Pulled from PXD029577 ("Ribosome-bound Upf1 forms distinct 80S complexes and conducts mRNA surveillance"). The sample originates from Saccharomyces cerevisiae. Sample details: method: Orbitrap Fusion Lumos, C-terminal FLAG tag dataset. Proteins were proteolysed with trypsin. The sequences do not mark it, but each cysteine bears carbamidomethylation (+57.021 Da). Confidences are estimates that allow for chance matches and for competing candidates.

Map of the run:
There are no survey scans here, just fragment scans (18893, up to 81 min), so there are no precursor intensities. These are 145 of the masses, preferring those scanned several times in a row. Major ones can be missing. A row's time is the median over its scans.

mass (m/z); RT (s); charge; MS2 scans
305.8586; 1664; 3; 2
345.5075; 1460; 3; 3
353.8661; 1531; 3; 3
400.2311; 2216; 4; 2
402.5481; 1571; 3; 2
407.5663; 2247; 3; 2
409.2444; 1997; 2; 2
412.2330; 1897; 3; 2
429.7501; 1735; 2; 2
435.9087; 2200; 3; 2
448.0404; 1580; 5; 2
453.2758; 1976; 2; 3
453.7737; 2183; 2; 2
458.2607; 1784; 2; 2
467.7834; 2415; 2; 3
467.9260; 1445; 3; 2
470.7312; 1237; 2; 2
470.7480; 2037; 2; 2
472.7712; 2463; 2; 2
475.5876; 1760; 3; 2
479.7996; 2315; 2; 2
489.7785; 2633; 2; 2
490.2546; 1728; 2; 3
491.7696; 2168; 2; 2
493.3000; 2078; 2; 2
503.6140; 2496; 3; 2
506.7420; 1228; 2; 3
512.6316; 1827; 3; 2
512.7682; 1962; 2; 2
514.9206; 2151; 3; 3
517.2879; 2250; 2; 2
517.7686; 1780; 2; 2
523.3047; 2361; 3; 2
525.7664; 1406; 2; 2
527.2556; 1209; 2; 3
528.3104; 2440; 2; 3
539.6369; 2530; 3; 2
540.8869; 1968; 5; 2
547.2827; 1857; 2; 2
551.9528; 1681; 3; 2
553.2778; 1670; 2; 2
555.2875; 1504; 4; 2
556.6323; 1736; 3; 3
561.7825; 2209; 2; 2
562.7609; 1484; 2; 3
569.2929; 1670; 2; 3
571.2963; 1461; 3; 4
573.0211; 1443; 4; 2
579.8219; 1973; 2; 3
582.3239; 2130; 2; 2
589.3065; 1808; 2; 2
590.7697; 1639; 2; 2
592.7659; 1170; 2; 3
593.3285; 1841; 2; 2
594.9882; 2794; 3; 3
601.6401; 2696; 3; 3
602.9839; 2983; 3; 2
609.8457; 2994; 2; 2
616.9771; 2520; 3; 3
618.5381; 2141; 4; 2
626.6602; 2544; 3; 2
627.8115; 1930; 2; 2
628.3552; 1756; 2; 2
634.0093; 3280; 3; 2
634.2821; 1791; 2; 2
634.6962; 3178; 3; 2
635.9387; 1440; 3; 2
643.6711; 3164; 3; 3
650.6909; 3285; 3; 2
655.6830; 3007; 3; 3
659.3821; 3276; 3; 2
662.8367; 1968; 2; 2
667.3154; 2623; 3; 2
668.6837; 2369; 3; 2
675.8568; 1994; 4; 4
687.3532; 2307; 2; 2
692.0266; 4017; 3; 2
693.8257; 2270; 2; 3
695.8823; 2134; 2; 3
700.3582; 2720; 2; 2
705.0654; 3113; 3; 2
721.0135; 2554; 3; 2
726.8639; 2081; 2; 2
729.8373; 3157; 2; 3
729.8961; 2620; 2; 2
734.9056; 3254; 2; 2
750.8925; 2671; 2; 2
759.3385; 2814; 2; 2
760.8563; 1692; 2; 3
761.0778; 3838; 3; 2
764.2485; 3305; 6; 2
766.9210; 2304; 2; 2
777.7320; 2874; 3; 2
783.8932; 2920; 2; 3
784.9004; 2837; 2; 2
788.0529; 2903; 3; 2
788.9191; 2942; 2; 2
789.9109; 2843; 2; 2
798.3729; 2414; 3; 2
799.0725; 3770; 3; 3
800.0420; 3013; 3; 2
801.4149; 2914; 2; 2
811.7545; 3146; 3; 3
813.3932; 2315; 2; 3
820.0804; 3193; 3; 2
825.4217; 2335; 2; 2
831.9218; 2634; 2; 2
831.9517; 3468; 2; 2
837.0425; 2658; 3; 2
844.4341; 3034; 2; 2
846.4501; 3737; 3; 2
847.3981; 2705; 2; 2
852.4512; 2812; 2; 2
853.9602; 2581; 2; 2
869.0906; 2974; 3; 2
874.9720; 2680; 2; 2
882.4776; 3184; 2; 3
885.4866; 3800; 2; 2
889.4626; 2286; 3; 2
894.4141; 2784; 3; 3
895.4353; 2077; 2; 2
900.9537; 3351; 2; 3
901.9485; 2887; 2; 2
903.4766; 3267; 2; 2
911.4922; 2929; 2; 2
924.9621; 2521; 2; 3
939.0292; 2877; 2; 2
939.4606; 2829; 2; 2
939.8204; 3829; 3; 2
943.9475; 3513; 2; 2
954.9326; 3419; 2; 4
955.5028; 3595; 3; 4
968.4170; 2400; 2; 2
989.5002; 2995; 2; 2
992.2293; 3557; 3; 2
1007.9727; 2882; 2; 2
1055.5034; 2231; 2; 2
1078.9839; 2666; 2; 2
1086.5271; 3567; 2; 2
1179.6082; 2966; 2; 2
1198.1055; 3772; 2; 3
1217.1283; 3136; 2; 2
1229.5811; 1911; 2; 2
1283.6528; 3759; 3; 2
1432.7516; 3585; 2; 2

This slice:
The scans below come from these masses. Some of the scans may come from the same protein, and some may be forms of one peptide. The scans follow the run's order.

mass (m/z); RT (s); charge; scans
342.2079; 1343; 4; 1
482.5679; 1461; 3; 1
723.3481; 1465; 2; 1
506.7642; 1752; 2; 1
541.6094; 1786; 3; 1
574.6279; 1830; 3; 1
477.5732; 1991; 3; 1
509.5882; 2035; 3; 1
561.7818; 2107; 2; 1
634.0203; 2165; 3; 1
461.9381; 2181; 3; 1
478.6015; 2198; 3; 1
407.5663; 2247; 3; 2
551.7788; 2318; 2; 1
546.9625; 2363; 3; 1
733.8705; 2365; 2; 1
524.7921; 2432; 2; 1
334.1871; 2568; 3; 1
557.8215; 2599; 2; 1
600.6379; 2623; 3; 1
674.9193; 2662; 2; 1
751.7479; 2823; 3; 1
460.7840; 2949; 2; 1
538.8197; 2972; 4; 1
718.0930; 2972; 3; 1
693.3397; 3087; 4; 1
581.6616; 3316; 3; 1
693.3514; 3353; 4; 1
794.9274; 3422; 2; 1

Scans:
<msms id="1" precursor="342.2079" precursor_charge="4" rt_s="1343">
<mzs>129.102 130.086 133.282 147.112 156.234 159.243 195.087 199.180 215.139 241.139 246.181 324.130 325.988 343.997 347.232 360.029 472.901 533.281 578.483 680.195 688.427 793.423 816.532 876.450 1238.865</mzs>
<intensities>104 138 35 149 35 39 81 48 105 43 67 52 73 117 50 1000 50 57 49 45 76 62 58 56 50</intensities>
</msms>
Peptide: IIEGHKVEITVK, 90%
Ions assigned: 147.112 [y1], 130.086 [y1-NH3], 129.102 [y1-H2O], 688.427 [y6], 246.181 [y2], 816.532 [y7], 324.130 [internal EGH], 347.232 [y3], 199.180 [a2]

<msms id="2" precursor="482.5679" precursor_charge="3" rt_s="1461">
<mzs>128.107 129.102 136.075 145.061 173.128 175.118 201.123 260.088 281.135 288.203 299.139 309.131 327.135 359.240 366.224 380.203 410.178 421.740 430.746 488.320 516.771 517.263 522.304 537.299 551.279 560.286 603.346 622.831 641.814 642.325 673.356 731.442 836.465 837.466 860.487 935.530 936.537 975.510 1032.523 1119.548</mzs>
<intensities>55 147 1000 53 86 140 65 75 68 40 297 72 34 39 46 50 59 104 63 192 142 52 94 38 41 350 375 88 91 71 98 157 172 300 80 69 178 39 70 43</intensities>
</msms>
Peptide: YYSGDEKDSLIR, 99%
Ions assigned: 136.075 [imm(Y)], 603.346 [y5], 560.286 [y10 2+], 299.139 [a2], 488.320 [y4], 731.442 [y6], 516.771 [y9 2+], 175.118 [y1], 421.740 [y7-H2O 2+], 641.814 [y11 2+], 173.128 [internal SL-CO], 860.487 [y7], 260.088 [internal SGD], 1032.523 [y9], 201.123 [internal SL], 430.746 [y7 2+], 145.061 [internal SG], 366.224 [y6 2+], 551.279 [y10-H2O 2+], 288.203 [y2], 975.510 [y8], 327.135 [b2]

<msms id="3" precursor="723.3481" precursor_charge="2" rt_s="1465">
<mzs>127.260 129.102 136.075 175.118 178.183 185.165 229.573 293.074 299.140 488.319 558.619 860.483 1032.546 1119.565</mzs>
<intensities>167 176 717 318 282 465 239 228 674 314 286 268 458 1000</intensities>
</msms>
The same neutral mass as scan 2, at another charge and at about the same time. The peaks in common include scan 2's y1, y4 and y7.
Peptide: YYSGDEKDSLIR, 90%
Ions assigned: 1119.565 [y10], 136.075 [imm(Y)], 299.140 [a2], 175.118 [y1], 488.319 [y4], 860.483 [y7]

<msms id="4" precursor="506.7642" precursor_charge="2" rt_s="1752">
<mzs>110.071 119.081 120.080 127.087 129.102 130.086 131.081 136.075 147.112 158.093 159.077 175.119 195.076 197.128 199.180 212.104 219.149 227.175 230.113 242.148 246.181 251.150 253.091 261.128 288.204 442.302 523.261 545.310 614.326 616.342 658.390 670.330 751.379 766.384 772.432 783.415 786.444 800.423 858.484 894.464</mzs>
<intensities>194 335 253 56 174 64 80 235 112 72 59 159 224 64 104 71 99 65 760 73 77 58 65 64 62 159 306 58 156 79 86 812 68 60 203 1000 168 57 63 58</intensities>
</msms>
Peptide: TQIFGQYR, 99%
Ions assigned: 783.415 [y6], 670.330 [y5], 230.113 [b2], 523.261 [y4], 120.080 [imm(F)], 136.075 [imm(Y)], 175.119 [y1], 242.148 [internal QI], 158.093 [y1-NH3], 212.104 [b2-H2O], 766.384 [y6-NH3]

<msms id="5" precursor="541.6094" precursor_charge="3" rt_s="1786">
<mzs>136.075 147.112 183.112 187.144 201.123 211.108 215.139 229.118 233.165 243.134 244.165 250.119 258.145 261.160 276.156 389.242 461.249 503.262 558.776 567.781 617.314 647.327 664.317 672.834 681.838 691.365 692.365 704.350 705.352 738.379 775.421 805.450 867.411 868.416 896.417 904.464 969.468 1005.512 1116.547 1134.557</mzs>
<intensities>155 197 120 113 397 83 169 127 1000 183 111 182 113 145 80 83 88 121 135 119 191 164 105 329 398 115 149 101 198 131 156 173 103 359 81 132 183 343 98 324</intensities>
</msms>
Peptide: FIEVETEKEELEK, 99%
Ions assigned: 233.165 [a2], 681.838 [y11 2+], 201.123 [internal EV-CO], 1005.512 [y8], 672.834 [y11-H2O 2+], 1134.557 [y9], 147.112 [y1], 617.314 [y10 2+], 243.134 [internal IE], 215.139 [internal IE-CO], 647.327 [y5], 775.421 [y6], 261.160 [b2], 558.776 [y9-H2O 2+], 904.464 [y7], 738.379 [y12 2+], 229.118 [internal EV], 503.262 [y8 2+], 567.781 [y9 2+], 258.145 [y2-H2O], 1116.547 [y9-H2O], 211.108 [internal EV-H2O], 389.242 [y3], 276.156 [y2]

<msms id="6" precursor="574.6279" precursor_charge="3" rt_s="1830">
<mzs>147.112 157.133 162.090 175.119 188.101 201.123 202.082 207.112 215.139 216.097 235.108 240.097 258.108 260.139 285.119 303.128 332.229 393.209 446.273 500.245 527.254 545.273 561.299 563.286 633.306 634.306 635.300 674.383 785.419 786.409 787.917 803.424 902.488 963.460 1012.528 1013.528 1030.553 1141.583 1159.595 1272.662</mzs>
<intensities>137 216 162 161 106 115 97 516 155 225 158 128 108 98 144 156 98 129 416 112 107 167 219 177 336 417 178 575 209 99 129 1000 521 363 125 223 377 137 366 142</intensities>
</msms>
Peptide: FSNTLEQVELDNGKK, 99%
Ions assigned: 803.424 [y7], 674.383 [y6], 902.488 [y8], 207.112 [a2], 446.273 [y4], 1030.553 [y9], 1159.595 [y10], 216.097 [internal NT], 1013.528 [y9-NH3], 561.299 [y5], 785.419 [y7-H2O], 563.286 [b5], 545.273 [b5-H2O], 235.108 [b2], 303.128 [internal SNT], 215.139 [internal TL], 285.119 [internal SNT-H2O], 147.112 [y1], 1141.583 [y10-H2O], 393.209 [y7-H2O 2+], 240.097 [internal EQ-H2O], 258.108 [internal EQ], 188.101 [internal NT-CO], 786.409 [y7-NH3], 332.229 [y3], 202.082 [internal SN]

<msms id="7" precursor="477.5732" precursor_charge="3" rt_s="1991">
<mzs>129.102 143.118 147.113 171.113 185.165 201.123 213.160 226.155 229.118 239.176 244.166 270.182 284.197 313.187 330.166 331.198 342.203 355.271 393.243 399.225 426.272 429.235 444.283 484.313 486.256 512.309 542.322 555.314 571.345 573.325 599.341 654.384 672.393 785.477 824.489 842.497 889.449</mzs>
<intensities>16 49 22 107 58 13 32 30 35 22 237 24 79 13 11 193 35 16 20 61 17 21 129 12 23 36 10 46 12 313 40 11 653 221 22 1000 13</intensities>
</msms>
Peptide: AGDANIWDLKGDR, 60% or HCFKVCGGLPQK, 5%
Ions assigned for the first candidate: 889.449 [y7]

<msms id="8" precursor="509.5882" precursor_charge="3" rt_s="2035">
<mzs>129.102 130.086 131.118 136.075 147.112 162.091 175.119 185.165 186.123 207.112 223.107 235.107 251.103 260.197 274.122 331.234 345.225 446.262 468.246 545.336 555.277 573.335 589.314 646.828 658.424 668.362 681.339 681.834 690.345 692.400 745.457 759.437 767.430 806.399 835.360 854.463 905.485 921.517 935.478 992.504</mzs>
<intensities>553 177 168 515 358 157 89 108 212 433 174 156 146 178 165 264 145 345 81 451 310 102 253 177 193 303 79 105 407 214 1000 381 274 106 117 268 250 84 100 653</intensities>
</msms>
Peptide: FSDGKGNEFVDALK, 99%
Ions assigned: 992.504 [y9], 129.102 [y1-H2O], 545.336 [y5], 207.112 [a2], 690.345 [y13 2+], 147.112 [y1], 446.262 [y4], 331.234 [y3], 589.314 [y11 2+], 692.400 [y6], 186.123 [internal GK], 260.197 [y2], 130.086 [y1-NH3], 646.828 [y12 2+], 235.107 [b2], 835.360 [b8], 681.834 [y13-NH3 2+], 935.478 [y8], 468.246 [y8 2+], 681.339 [y13-H2O 2+]
Apparently also in the isolation window: LCSLSLVAR, 2+, precursor 509.79. Ions: 175.119 [y1], 274.122 [b2], 345.225 [y3], 658.424 [y6], 745.457 [y7], 905.485 [y8]

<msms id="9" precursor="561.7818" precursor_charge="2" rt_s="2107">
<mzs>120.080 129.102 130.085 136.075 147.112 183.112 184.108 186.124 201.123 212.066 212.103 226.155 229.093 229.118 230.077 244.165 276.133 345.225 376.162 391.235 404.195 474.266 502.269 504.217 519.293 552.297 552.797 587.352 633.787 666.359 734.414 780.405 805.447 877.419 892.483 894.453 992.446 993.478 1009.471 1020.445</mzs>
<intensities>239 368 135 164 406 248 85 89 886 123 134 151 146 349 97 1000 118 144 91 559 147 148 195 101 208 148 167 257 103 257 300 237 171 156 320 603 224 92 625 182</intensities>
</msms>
Peptide: LDNNFQFPK, 99%
Ions assigned: 244.165 [y2], 201.123 [a2], 1009.471 [y8], 894.453 [y7], 391.235 [y3], 147.112 [y1], 129.102 [y1-H2O], 229.118 [b2], 666.359 [y5], 120.080 [imm(F)], 780.405 [y6], 992.446 [y8-NH3], 519.293 [y4], 502.269 [y4-NH3], 877.419 [y7-NH3], 226.155 [y2-H2O], 229.093 [internal NN], 130.085 [y1-NH3], 276.133 [internal FQ], 504.217 [internal NNFQ], 230.077 [internal DN], 376.162 [internal NNF]

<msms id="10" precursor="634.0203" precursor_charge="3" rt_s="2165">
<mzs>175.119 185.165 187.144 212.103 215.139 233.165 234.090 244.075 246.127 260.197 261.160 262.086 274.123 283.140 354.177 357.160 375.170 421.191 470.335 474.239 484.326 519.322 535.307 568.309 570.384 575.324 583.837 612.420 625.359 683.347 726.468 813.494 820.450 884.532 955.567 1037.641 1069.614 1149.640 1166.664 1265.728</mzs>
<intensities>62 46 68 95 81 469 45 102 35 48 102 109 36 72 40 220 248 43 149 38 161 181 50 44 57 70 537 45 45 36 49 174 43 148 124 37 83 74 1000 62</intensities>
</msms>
Peptide: FICTLVPNAASNKPLVR, 99%
Ions assigned: 1166.664 [y11], 583.837 [y11 2+], 233.165 [a2], 375.170 [internal ICT], 357.160 [internal ICT-H2O], 813.494 [y7], 484.326 [y4], 884.532 [y8], 955.567 [y9], 262.086 [internal CT], 261.160 [b2], 244.075 [internal CT-H2O], 212.103 [internal PN], 1069.614 [y10], 215.139 [internal TL], 1149.640 [y11-NH3], 283.140 [internal PNA], 575.324 [y11-NH3 2+], 187.144 [internal TL-CO], 1265.728 [y12], 175.119 [y1], 535.307 [y10 2+], 726.468 [y6], 234.090 [internal CT-CO], 612.420 [y5], 421.191 [b3], 820.450 [y15 2+], 354.177 [internal PNAA], 474.239 [internal CTLV], 274.123 [internal IC], 246.127 [internal IC-CO]

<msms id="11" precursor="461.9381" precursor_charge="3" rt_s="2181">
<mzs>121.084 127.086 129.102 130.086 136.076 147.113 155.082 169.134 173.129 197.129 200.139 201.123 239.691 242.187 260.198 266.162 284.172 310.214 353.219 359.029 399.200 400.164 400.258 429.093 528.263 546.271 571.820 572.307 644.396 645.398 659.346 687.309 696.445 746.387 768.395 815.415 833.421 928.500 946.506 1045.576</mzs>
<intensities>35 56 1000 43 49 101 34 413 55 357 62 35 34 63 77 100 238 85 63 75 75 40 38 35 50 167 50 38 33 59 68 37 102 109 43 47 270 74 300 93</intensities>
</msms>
Peptide: LKPVISSLFDHK, 99%
Ions assigned: 129.102 [y1-H2O], 946.506 [y8], 833.421 [y7], 284.172 [y2], 546.271 [y4], 746.387 [y6], 147.113 [y1], 266.162 [y2-H2O], 1045.576 [y9], 310.214 [internal PVI], 399.200 [y3], 928.500 [y8-H2O], 659.346 [y5], 242.187 [b2], 528.263 [y4-H2O], 571.820 [y10 2+], 815.415 [y7-H2O], 130.086 [y1-NH3], 400.164 [internal FDH]

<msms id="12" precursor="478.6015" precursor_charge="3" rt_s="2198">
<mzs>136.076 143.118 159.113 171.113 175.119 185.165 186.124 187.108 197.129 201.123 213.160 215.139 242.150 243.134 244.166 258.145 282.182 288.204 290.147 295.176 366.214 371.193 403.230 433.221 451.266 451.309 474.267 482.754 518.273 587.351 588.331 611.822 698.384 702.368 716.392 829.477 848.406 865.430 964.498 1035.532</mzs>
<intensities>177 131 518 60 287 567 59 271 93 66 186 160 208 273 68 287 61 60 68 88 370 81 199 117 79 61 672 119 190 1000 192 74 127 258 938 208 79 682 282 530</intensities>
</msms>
Peptide: VLSVAVYNHYLR, 99%
Ions assigned: 865.430 [y6], 185.165 [a2], 1035.532 [y8], 258.145 [internal SVA], 175.119 [y1], 964.498 [y7], 702.368 [y5], 588.331 [y4], 518.273 [y8 2+], 213.160 [b2], 136.076 [imm(Y)], 482.754 [y7 2+], 433.221 [y6 2+], 451.266 [y3], 848.406 [y6-NH3], 282.182 [b3-H2O], 288.204 [y2]
Apparently also in the isolation window: GALELALDR, 2+, precursor 479.27. Ions: 242.150 [b3], 290.147 [y2], 371.193 [b4], 403.230 [y3], 474.267 [y4], 587.351 [y5], 716.392 [y6], 829.477 [y7]

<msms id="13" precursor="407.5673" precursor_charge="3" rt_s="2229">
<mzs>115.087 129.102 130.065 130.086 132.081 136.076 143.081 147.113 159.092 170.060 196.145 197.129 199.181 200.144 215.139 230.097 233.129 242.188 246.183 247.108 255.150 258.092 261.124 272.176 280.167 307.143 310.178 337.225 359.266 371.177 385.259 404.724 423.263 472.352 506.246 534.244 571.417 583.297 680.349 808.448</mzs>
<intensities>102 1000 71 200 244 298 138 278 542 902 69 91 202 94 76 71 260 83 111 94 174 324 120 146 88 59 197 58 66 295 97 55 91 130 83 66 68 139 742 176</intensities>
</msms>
Peptide: WLLKPCIYK, 99%
Ions assigned: 129.102 [y1-H2O], 680.349 [y5], 159.092 [imm(W)], 136.076 [imm(Y)], 371.177 [internal PCI], 147.113 [y1], 130.086 [y1-NH3], 310.178 [y2], 808.448 [y6], 272.176 [a2], 583.297 [y4], 385.259 [a3], 423.263 [y3], 534.244 [internal PCIY], 404.724 [y6 2+]

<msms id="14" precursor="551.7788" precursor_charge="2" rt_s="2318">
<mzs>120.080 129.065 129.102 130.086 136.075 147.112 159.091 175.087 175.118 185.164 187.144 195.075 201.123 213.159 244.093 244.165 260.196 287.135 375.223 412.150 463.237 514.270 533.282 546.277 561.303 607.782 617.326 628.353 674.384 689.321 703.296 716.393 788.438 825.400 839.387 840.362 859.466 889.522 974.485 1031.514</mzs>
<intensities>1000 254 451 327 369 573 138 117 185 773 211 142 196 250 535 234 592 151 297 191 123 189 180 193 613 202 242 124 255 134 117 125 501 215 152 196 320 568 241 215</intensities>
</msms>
Peptide: AGDANIWDLK, 99%
Ions assigned: 561.303 [y4], 260.196 [y2], 147.112 [y1], 244.093 [b3], 129.102 [y1-H2O], 130.086 [y1-NH3], 859.466 [y7], 375.223 [y3], 674.384 [y5], 129.065 [b2], 974.485 [y8], 1031.514 [y9], 412.150 [b5-NH3], 159.091 [imm(W)]

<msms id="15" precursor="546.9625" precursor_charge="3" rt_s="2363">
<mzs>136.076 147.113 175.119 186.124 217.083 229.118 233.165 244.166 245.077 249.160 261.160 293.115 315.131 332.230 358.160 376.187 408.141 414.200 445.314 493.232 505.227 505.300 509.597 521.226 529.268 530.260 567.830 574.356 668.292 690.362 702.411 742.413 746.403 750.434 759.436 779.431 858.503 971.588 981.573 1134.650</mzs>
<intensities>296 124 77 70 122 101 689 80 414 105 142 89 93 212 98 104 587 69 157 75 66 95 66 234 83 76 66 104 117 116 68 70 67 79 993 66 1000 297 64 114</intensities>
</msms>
Peptide: FLDEYIVGQEIGKK, 99%
Ions assigned: 858.503 [y8], 759.436 [y7], 233.165 [a2], 408.141 [internal DEY], 245.077 [internal DE], 971.588 [y9], 136.076 [imm(Y)], 521.226 [internal LDEY], 332.230 [y3], 445.314 [y4], 261.160 [b2], 147.113 [y1], 217.083 [internal DE-CO], 668.292 [b5], 1134.650 [y10], 376.187 [b3], 574.356 [y5], 229.118 [internal LD], 358.160 [internal LDE], 315.131 [internal GQE], 293.115 [internal EY], 742.413 [y7-NH3], 186.124 [internal GK], 414.200 [internal VGQE], 702.411 [y6], 746.403 [y13 2+], 567.830 [y10 2+], 505.227 [b4]

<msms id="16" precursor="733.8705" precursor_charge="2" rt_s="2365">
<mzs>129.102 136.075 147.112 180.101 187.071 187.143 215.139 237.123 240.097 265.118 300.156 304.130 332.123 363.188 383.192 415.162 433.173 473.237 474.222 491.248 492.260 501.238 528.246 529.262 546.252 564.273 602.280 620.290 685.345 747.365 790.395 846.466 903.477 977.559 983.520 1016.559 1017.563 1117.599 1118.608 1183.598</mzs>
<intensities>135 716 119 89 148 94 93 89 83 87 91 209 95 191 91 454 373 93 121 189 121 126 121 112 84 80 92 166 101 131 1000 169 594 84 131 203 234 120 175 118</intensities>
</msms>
Peptide: EGYTLIGLEQTDK, 99%
Ions assigned: 790.395 [y7], 136.075 [imm(Y)], 903.477 [y8], 433.173 [b4-H2O], 1017.563 [y9 iso1], 1016.559 [y9], 363.188 [y3], 491.248 [y4], 620.290 [y5], 187.071 [b2], 129.102 [y1-H2O], 474.222 [y4-NH3], 1117.599 [y10], 147.112 [y1], 332.123 [b3-H2O], 187.143 [internal TL-CO], 473.237 [y4-H2O], 215.139 [internal TL], 602.280 [y5-H2O], 300.156 [internal GLE], 237.123 [internal YT-CO], 265.118 [internal YT], 546.252 [b5-H2O], 564.273 [b5]

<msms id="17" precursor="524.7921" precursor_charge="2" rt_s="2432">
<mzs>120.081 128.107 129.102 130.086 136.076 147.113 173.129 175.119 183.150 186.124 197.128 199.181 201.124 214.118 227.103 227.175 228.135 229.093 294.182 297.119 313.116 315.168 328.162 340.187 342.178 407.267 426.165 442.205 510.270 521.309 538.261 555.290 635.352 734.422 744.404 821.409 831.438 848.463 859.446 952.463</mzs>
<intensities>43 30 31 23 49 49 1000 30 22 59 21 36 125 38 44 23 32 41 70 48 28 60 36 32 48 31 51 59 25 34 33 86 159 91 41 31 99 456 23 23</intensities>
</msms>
Peptide: SINVNNLFK, 99%
Ions assigned: 173.129 [a2], 848.463 [y7], 635.352 [y5], 201.124 [b2], 831.438 [y7-NH3], 734.422 [y6], 294.182 [y2], 315.168 [b3], 186.124 [internal NV-CO], 442.205 [internal NVNN], 147.113 [y1], 342.178 [internal NNL], 120.081 [imm(F)], 229.093 [internal NN], 214.118 [internal NV], 328.162 [internal NVN], 521.309 [y4], 228.135 [internal IN], 129.102 [y1-H2O], 407.267 [y3], 510.270 [b5-H2O], 130.086 [y1-NH3]

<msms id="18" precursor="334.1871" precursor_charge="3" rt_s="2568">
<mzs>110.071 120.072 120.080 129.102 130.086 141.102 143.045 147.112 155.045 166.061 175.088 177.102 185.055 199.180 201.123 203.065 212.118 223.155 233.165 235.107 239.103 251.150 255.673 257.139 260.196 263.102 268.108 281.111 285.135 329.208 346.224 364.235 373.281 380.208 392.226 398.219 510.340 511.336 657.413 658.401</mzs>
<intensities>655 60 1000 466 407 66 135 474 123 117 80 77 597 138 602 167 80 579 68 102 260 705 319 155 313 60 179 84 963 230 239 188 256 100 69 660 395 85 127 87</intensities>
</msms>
Peptide: DDLFHILK, 99%
Ions assigned: 120.080 [imm(F)], 398.219 [internal LFH], 110.071 [imm(H)], 147.112 [y1], 129.102 [y1-H2O], 130.086 [y1-NH3], 510.340 [y4], 255.673 [y4 2+], 260.196 [y2], 373.281 [y3], 329.208 [y5 2+], 364.235 [internal HIL], 203.065 [a2], 657.413 [y5]

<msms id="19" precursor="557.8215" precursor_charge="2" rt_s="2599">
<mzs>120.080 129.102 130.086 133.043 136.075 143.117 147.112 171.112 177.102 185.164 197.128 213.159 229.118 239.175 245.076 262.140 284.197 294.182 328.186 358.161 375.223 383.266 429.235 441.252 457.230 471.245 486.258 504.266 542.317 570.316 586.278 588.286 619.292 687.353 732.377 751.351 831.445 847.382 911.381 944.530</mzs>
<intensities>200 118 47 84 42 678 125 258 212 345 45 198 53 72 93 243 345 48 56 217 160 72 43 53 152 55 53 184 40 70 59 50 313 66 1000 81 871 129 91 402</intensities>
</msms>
Peptide: GIIVLDEIDK, 99%
Ions assigned: 732.377 [y6], 831.445 [y7], 143.117 [a2], 944.530 [y8], 185.164 [internal IV-CO], 284.197 [b3], 619.292 [y5], 171.112 [b2], 262.140 [y2], 358.161 [internal LDE], 213.159 [internal IV], 504.266 [y4], 375.223 [y3], 457.230 [internal VLDE], 147.112 [y1], 129.102 [y1-H2O], 245.076 [internal DE], 383.266 [b4], 328.186 [internal VLD], 471.245 [internal LDEI], 486.258 [y4-H2O], 229.118 [internal LD], 130.086 [y1-NH3]
Apparently also in the isolation window: GFCYM(ox)FFK, 2+, precursor 558.24. Ions: 294.182 [y2], 441.252 [y3], 588.286 [y4], 751.351 [y5], 911.381 [y6]

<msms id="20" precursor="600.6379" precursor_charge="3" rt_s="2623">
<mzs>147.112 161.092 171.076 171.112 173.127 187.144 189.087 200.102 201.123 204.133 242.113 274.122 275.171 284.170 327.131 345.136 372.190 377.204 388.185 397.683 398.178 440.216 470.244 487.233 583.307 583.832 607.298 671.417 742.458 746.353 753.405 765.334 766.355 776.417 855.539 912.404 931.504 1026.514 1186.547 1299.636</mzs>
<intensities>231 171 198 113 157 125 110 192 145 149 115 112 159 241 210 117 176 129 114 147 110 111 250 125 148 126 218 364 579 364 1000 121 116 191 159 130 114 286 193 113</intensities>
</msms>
Peptide: TSAQLLCCLPSVWHK, 99%
Ions assigned: 753.405 [y6], 1026.514 [y8], 470.244 [y3], 284.170 [y2], 147.112 [y1], 607.298 [internal PSVWH], 171.076 [b2-H2O], 1186.547 [y9], 161.092 [a2], 377.204 [y6 2+], 242.113 [b3-H2O], 388.185 [b4], 1299.636 [y10], 189.087 [b2]

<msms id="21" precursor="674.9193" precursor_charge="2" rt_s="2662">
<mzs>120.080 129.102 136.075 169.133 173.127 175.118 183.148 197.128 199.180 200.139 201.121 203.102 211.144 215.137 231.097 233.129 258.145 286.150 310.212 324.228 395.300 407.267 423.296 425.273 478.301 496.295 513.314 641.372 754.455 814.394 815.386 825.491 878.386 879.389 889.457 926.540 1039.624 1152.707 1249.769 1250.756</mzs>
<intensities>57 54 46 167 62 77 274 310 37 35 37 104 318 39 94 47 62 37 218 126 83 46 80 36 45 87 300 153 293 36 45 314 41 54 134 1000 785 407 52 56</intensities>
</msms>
Peptide: VPIITALQPLQR, 99%
Ions assigned: 926.540 [y8], 1039.624 [y9], 1152.707 [y10], 211.144 [internal PI], 825.491 [y7], 197.128 [b2], 513.314 [y4], 754.455 [y6], 183.148 [internal PI-CO], 310.212 [b3], 169.133 [a2], 641.372 [y5], 324.228 [internal PII], 395.300 [a4], 423.296 [b4], 175.118 [y1], 1249.769 [y11], 215.137 [internal IT], 286.150 [y2-NH3], 425.273 [internal PIIT]

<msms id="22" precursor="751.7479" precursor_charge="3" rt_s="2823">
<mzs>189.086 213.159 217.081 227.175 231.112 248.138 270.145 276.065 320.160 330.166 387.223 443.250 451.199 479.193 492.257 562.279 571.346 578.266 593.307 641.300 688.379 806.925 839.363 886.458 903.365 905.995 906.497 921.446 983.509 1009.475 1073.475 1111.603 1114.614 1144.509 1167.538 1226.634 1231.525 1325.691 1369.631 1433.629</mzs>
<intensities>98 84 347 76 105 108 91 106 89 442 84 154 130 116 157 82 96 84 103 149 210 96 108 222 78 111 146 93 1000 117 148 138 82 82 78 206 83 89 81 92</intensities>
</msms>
Peptide: SELIVVSSLVDKPPNLGGICR, 99%
Ions assigned: 983.509 [y9], 330.166 [b3], 217.081 [b2], 886.458 [y8], 1226.634 [y11], 492.257 [y9 2+], 443.250 [b4], 906.497 [y17 2+ iso1], 1111.603 [y10], 905.995 [y17 2+], 189.086 [a2], 806.925 [y15 2+], 1325.691 [y12], 213.159 [internal IV], 387.223 [internal VSSL], 562.279 [y5], 227.175 [internal LI]

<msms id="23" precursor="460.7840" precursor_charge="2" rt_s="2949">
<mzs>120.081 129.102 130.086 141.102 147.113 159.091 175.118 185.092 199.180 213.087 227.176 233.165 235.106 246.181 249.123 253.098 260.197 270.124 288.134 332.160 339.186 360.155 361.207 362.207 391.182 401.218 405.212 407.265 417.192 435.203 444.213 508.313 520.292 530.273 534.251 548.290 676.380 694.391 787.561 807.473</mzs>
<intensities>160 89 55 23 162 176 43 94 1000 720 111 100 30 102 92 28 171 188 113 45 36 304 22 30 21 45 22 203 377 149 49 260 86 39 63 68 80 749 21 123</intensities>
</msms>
Peptide: LIWTFIK, 99%
Ions assigned: 199.180 [a2], 694.391 [y5], 417.192 [internal WTF-H2O], 508.313 [y4], 407.265 [y3], 270.124 [internal WT-H2O], 159.091 [imm(W)], 260.197 [y2], 147.113 [y1], 120.081 [imm(F)], 435.203 [internal WTF], 807.473 [y6], 288.134 [internal WT], 227.176 [b2], 249.123 [internal TF], 129.102 [y1-H2O], 676.380 [y5-H2O], 548.290 [internal IWTF], 130.086 [y1-NH3], 401.218 [internal IWT], 339.186 [y5-NH3 2+], 362.207 [internal TFI]

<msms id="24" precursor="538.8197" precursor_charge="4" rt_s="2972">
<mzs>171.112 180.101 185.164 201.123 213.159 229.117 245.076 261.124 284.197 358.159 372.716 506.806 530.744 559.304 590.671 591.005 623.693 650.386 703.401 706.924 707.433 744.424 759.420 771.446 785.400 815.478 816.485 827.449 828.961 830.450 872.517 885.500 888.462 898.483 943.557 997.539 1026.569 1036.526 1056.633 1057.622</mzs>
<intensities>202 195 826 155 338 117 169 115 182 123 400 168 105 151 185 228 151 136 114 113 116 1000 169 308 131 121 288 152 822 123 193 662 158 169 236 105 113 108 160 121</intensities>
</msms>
Peptide: GIIVLDEIDKLAKPAASIGTK, 99%
Ions assigned: 744.424 [y8], 185.164 [internal IV-CO], 828.961 [y16 2+], 885.500 [y17 2+], 372.716 [y8 2+], 213.159 [internal IV], 771.446 [y15 2+], 943.557 [y10], 591.005 [y17 3+ iso1], 171.112 [b2], 872.517 [y9], 590.671 [y17 3+], 284.197 [b3], 245.076 [internal DE], 1056.633 [y11], 201.123 [y4-NH3 2+], 559.304 [y6-NH3], 623.693 [y18 3+], 650.386 [y13 2+], 358.159 [internal LDE], 815.478 [b16-H2O 2+], 229.117 [internal LD], 706.924 [y14 2+]

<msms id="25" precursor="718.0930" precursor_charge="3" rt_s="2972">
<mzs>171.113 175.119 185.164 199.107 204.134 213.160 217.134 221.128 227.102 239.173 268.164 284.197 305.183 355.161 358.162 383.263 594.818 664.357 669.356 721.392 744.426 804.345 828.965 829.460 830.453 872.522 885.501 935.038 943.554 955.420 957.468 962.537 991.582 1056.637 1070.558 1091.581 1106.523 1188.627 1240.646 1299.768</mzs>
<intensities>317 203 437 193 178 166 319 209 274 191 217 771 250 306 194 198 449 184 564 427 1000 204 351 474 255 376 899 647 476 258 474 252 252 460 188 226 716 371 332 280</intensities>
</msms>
The same neutral mass as scan 24, in a different charge state and at about the same time. Shared peaks include scan 24's b2, b3, y8, y9, y10, y11, y16 2+ and y17 2+.
Peptide: GIIVLDEIDKLAKPAASIGTK, 99%
Ions assigned: 744.426 [y8], 885.501 [y17 2+], 284.197 [b3], 935.038 [y18 2+], 943.554 [y10], 829.460 [y16 2+ iso1], 1056.637 [y11], 185.164 [internal IV-CO], 872.522 [y9], 828.965 [y16 2+], 171.113 [b2], 1299.768 [y13], 991.582 [y19 2+], 305.183 [y3], 383.263 [b4], 358.162 [internal LDE], 213.160 [internal IV]

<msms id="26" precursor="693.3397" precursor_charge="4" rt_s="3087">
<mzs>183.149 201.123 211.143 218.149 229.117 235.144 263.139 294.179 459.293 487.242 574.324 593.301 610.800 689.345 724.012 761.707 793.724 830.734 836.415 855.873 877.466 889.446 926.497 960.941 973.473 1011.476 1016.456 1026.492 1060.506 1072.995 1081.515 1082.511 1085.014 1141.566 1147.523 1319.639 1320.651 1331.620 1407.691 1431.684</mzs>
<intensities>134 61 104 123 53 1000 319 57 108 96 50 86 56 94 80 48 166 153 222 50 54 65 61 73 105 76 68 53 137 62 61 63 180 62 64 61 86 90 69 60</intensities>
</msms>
Peptide: YVEPLFEDYRDLAVSHFDDLQAK, 99%
Ions assigned: 235.144 [a2], 263.139 [b2], 836.415 [y7], 1085.014 [y18 2+], 793.724 [y20 3+], 1060.506 [y9], 183.149 [internal PL-CO], 218.149 [y2], 459.293 [y4], 973.473 [y8], 211.143 [internal PL], 487.242 [y8 2+], 689.345 [y6], 593.301 [y15 3+], 1011.476 [y17 2+], 889.446 [y15 2+], 1147.523 [b19-H2O 2+], 1141.566 [y19 2+], 201.123 [y2-NH3], 229.117 [internal VE], 574.324 [y5]

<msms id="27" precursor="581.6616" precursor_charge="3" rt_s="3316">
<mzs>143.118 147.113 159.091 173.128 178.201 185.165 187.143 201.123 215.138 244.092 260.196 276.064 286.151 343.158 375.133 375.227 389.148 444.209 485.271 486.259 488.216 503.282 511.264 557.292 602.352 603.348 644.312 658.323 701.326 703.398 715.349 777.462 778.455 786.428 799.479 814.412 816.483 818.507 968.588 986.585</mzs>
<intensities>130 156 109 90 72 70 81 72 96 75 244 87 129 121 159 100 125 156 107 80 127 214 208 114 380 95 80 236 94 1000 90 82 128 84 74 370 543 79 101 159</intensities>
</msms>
Peptide: LCDVLGVGLLTVQDIK, 99%
Ions assigned: 703.398 [y6], 816.483 [y7], 602.352 [y5], 814.412 [b8], 260.196 [y2], 658.323 [b6], 503.282 [y4], 375.133 [internal CDV], 986.585 [y9], 147.113 [y1], 444.209 [internal TVQD], 488.216 [b4], 389.148 [b3], 343.158 [internal VQD], 485.271 [y4-H2O], 375.227 [y3], 215.138 [internal LT], 173.128 [internal TV-CO], 276.064 [internal CD], 187.143 [internal LT-CO], 486.259 [y4-NH3], 244.092 [internal QD], 201.123 [internal TV]

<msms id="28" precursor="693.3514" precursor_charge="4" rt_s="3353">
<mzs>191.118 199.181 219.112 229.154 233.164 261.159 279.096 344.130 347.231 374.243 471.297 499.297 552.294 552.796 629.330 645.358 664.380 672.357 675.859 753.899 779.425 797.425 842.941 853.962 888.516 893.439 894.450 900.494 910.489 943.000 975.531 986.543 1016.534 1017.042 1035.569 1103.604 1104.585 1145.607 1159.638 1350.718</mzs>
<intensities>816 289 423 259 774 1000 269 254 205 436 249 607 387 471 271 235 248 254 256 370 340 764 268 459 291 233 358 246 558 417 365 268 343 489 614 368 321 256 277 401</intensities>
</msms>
Peptide: FAEDYLFSLLEDHSKPVFVVSAEK, 90%
Ions assigned: 191.118 [a2], 1017.042 [y18 2+ iso1], 219.112 [b2], 943.000 [y17 2+], 1016.534 [y18 2+], 779.425 [y7], 842.941 [y15 2+], 1145.607 [y20-H2O 2+]

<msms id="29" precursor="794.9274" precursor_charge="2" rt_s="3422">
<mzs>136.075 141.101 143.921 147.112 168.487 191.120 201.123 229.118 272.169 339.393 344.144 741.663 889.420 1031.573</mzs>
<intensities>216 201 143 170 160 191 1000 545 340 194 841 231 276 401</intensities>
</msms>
Peptide: DIDITPDFLIEVAK, 90%
Ions assigned: 201.123 [a2], 344.144 [b3], 229.118 [b2], 1031.573 [y9], 147.112 [y1]

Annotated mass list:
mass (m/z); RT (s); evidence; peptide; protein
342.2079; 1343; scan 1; IIEGHKVEITVK; MCX1
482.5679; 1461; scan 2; YYSGDEKDSLIR; MCX1
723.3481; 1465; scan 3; YYSGDEKDSLIR; MCX1
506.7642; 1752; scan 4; TQIFGQYR; TRM3
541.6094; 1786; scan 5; FIEVETEKEELEK; RRP8
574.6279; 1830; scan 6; FSNTLEQVELDNGKK; MCX1
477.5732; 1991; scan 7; AGDANIWDLKGDR (uncertain); TRM3, if the peptide is right
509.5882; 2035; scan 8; FSDGKGNEFVDALK; RRP8
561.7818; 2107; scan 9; LDNNFQFPK; TRM3
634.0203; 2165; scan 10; FICTLVPNAASNKPLVR; TRM3
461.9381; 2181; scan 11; LKPVISSLFDHK; TRM3
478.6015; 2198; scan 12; VLSVAVYNHYLR; MCX1
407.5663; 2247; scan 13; WLLKPCIYK; RRP8
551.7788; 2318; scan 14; AGDANIWDLK; TRM3
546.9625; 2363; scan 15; FLDEYIVGQEIGKK; MCX1
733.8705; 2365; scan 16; EGYTLIGLEQTDK; TRM3
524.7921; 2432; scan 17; SINVNNLFK; TRM3
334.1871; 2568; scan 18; DDLFHILK; MCX1
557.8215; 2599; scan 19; GIIVLDEIDK; MCX1
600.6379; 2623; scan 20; TSAQLLCCLPSVWHK; TRM3
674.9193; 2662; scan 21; VPIITALQPLQR; MCX1
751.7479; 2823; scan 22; SELIVVSSLVDKPPNLGGICR; TRM3
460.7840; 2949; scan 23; LIWTFIK; TRM3
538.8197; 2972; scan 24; GIIVLDEIDKLAKPAASIGTK; MCX1
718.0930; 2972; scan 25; GIIVLDEIDKLAKPAASIGTK; MCX1
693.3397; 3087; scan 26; YVEPLFEDYRDLAVSHFDDLQAK; TRM3
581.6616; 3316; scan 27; LCDVLGVGLLTVQDIK; TRM3
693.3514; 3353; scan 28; FAEDYLFSLLEDHSKPVFVVSAEK; TRM3
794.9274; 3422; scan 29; DIDITPDFLIEVAK; TRM3

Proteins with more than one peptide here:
- Scans 1, 2, 3, 6, 12, 15, 18, 19, 21, 24 and 25: 9 peptides of ATP-dependent clpX-like chaperone, mitochondrial (MCX1, P38323). These scans cover residues 45-70, 200-220, 234-245, 324-338, 363-382 and 475-486 of its 520 residues.
- Scans 4, 9, 10, 11, 14, 16, 17, 20, 22, 23, 26, 27, 28 and 29: 14 peptides of tRNA (guanosine(18)-2'-O)-methyltransferase (TRM3, Q07527). These scans cover residues 88-102, 224-230, 552-574, 599-612, 661-669, 929-940, 1069-1092, 1117-1133, 1170-1187, 1284-1320, 1358-1370 and 1374-1382 of its 1436 residues. Scan 7 may belong here too.
- Scans 5, 8 and 13: 3 peptides of 25S rRNA (adenine(645)-N(1))-methyltransferase (RRP8, P38961). These scans cover residues 305-318, 360-372 and 382-390 of its 392 residues.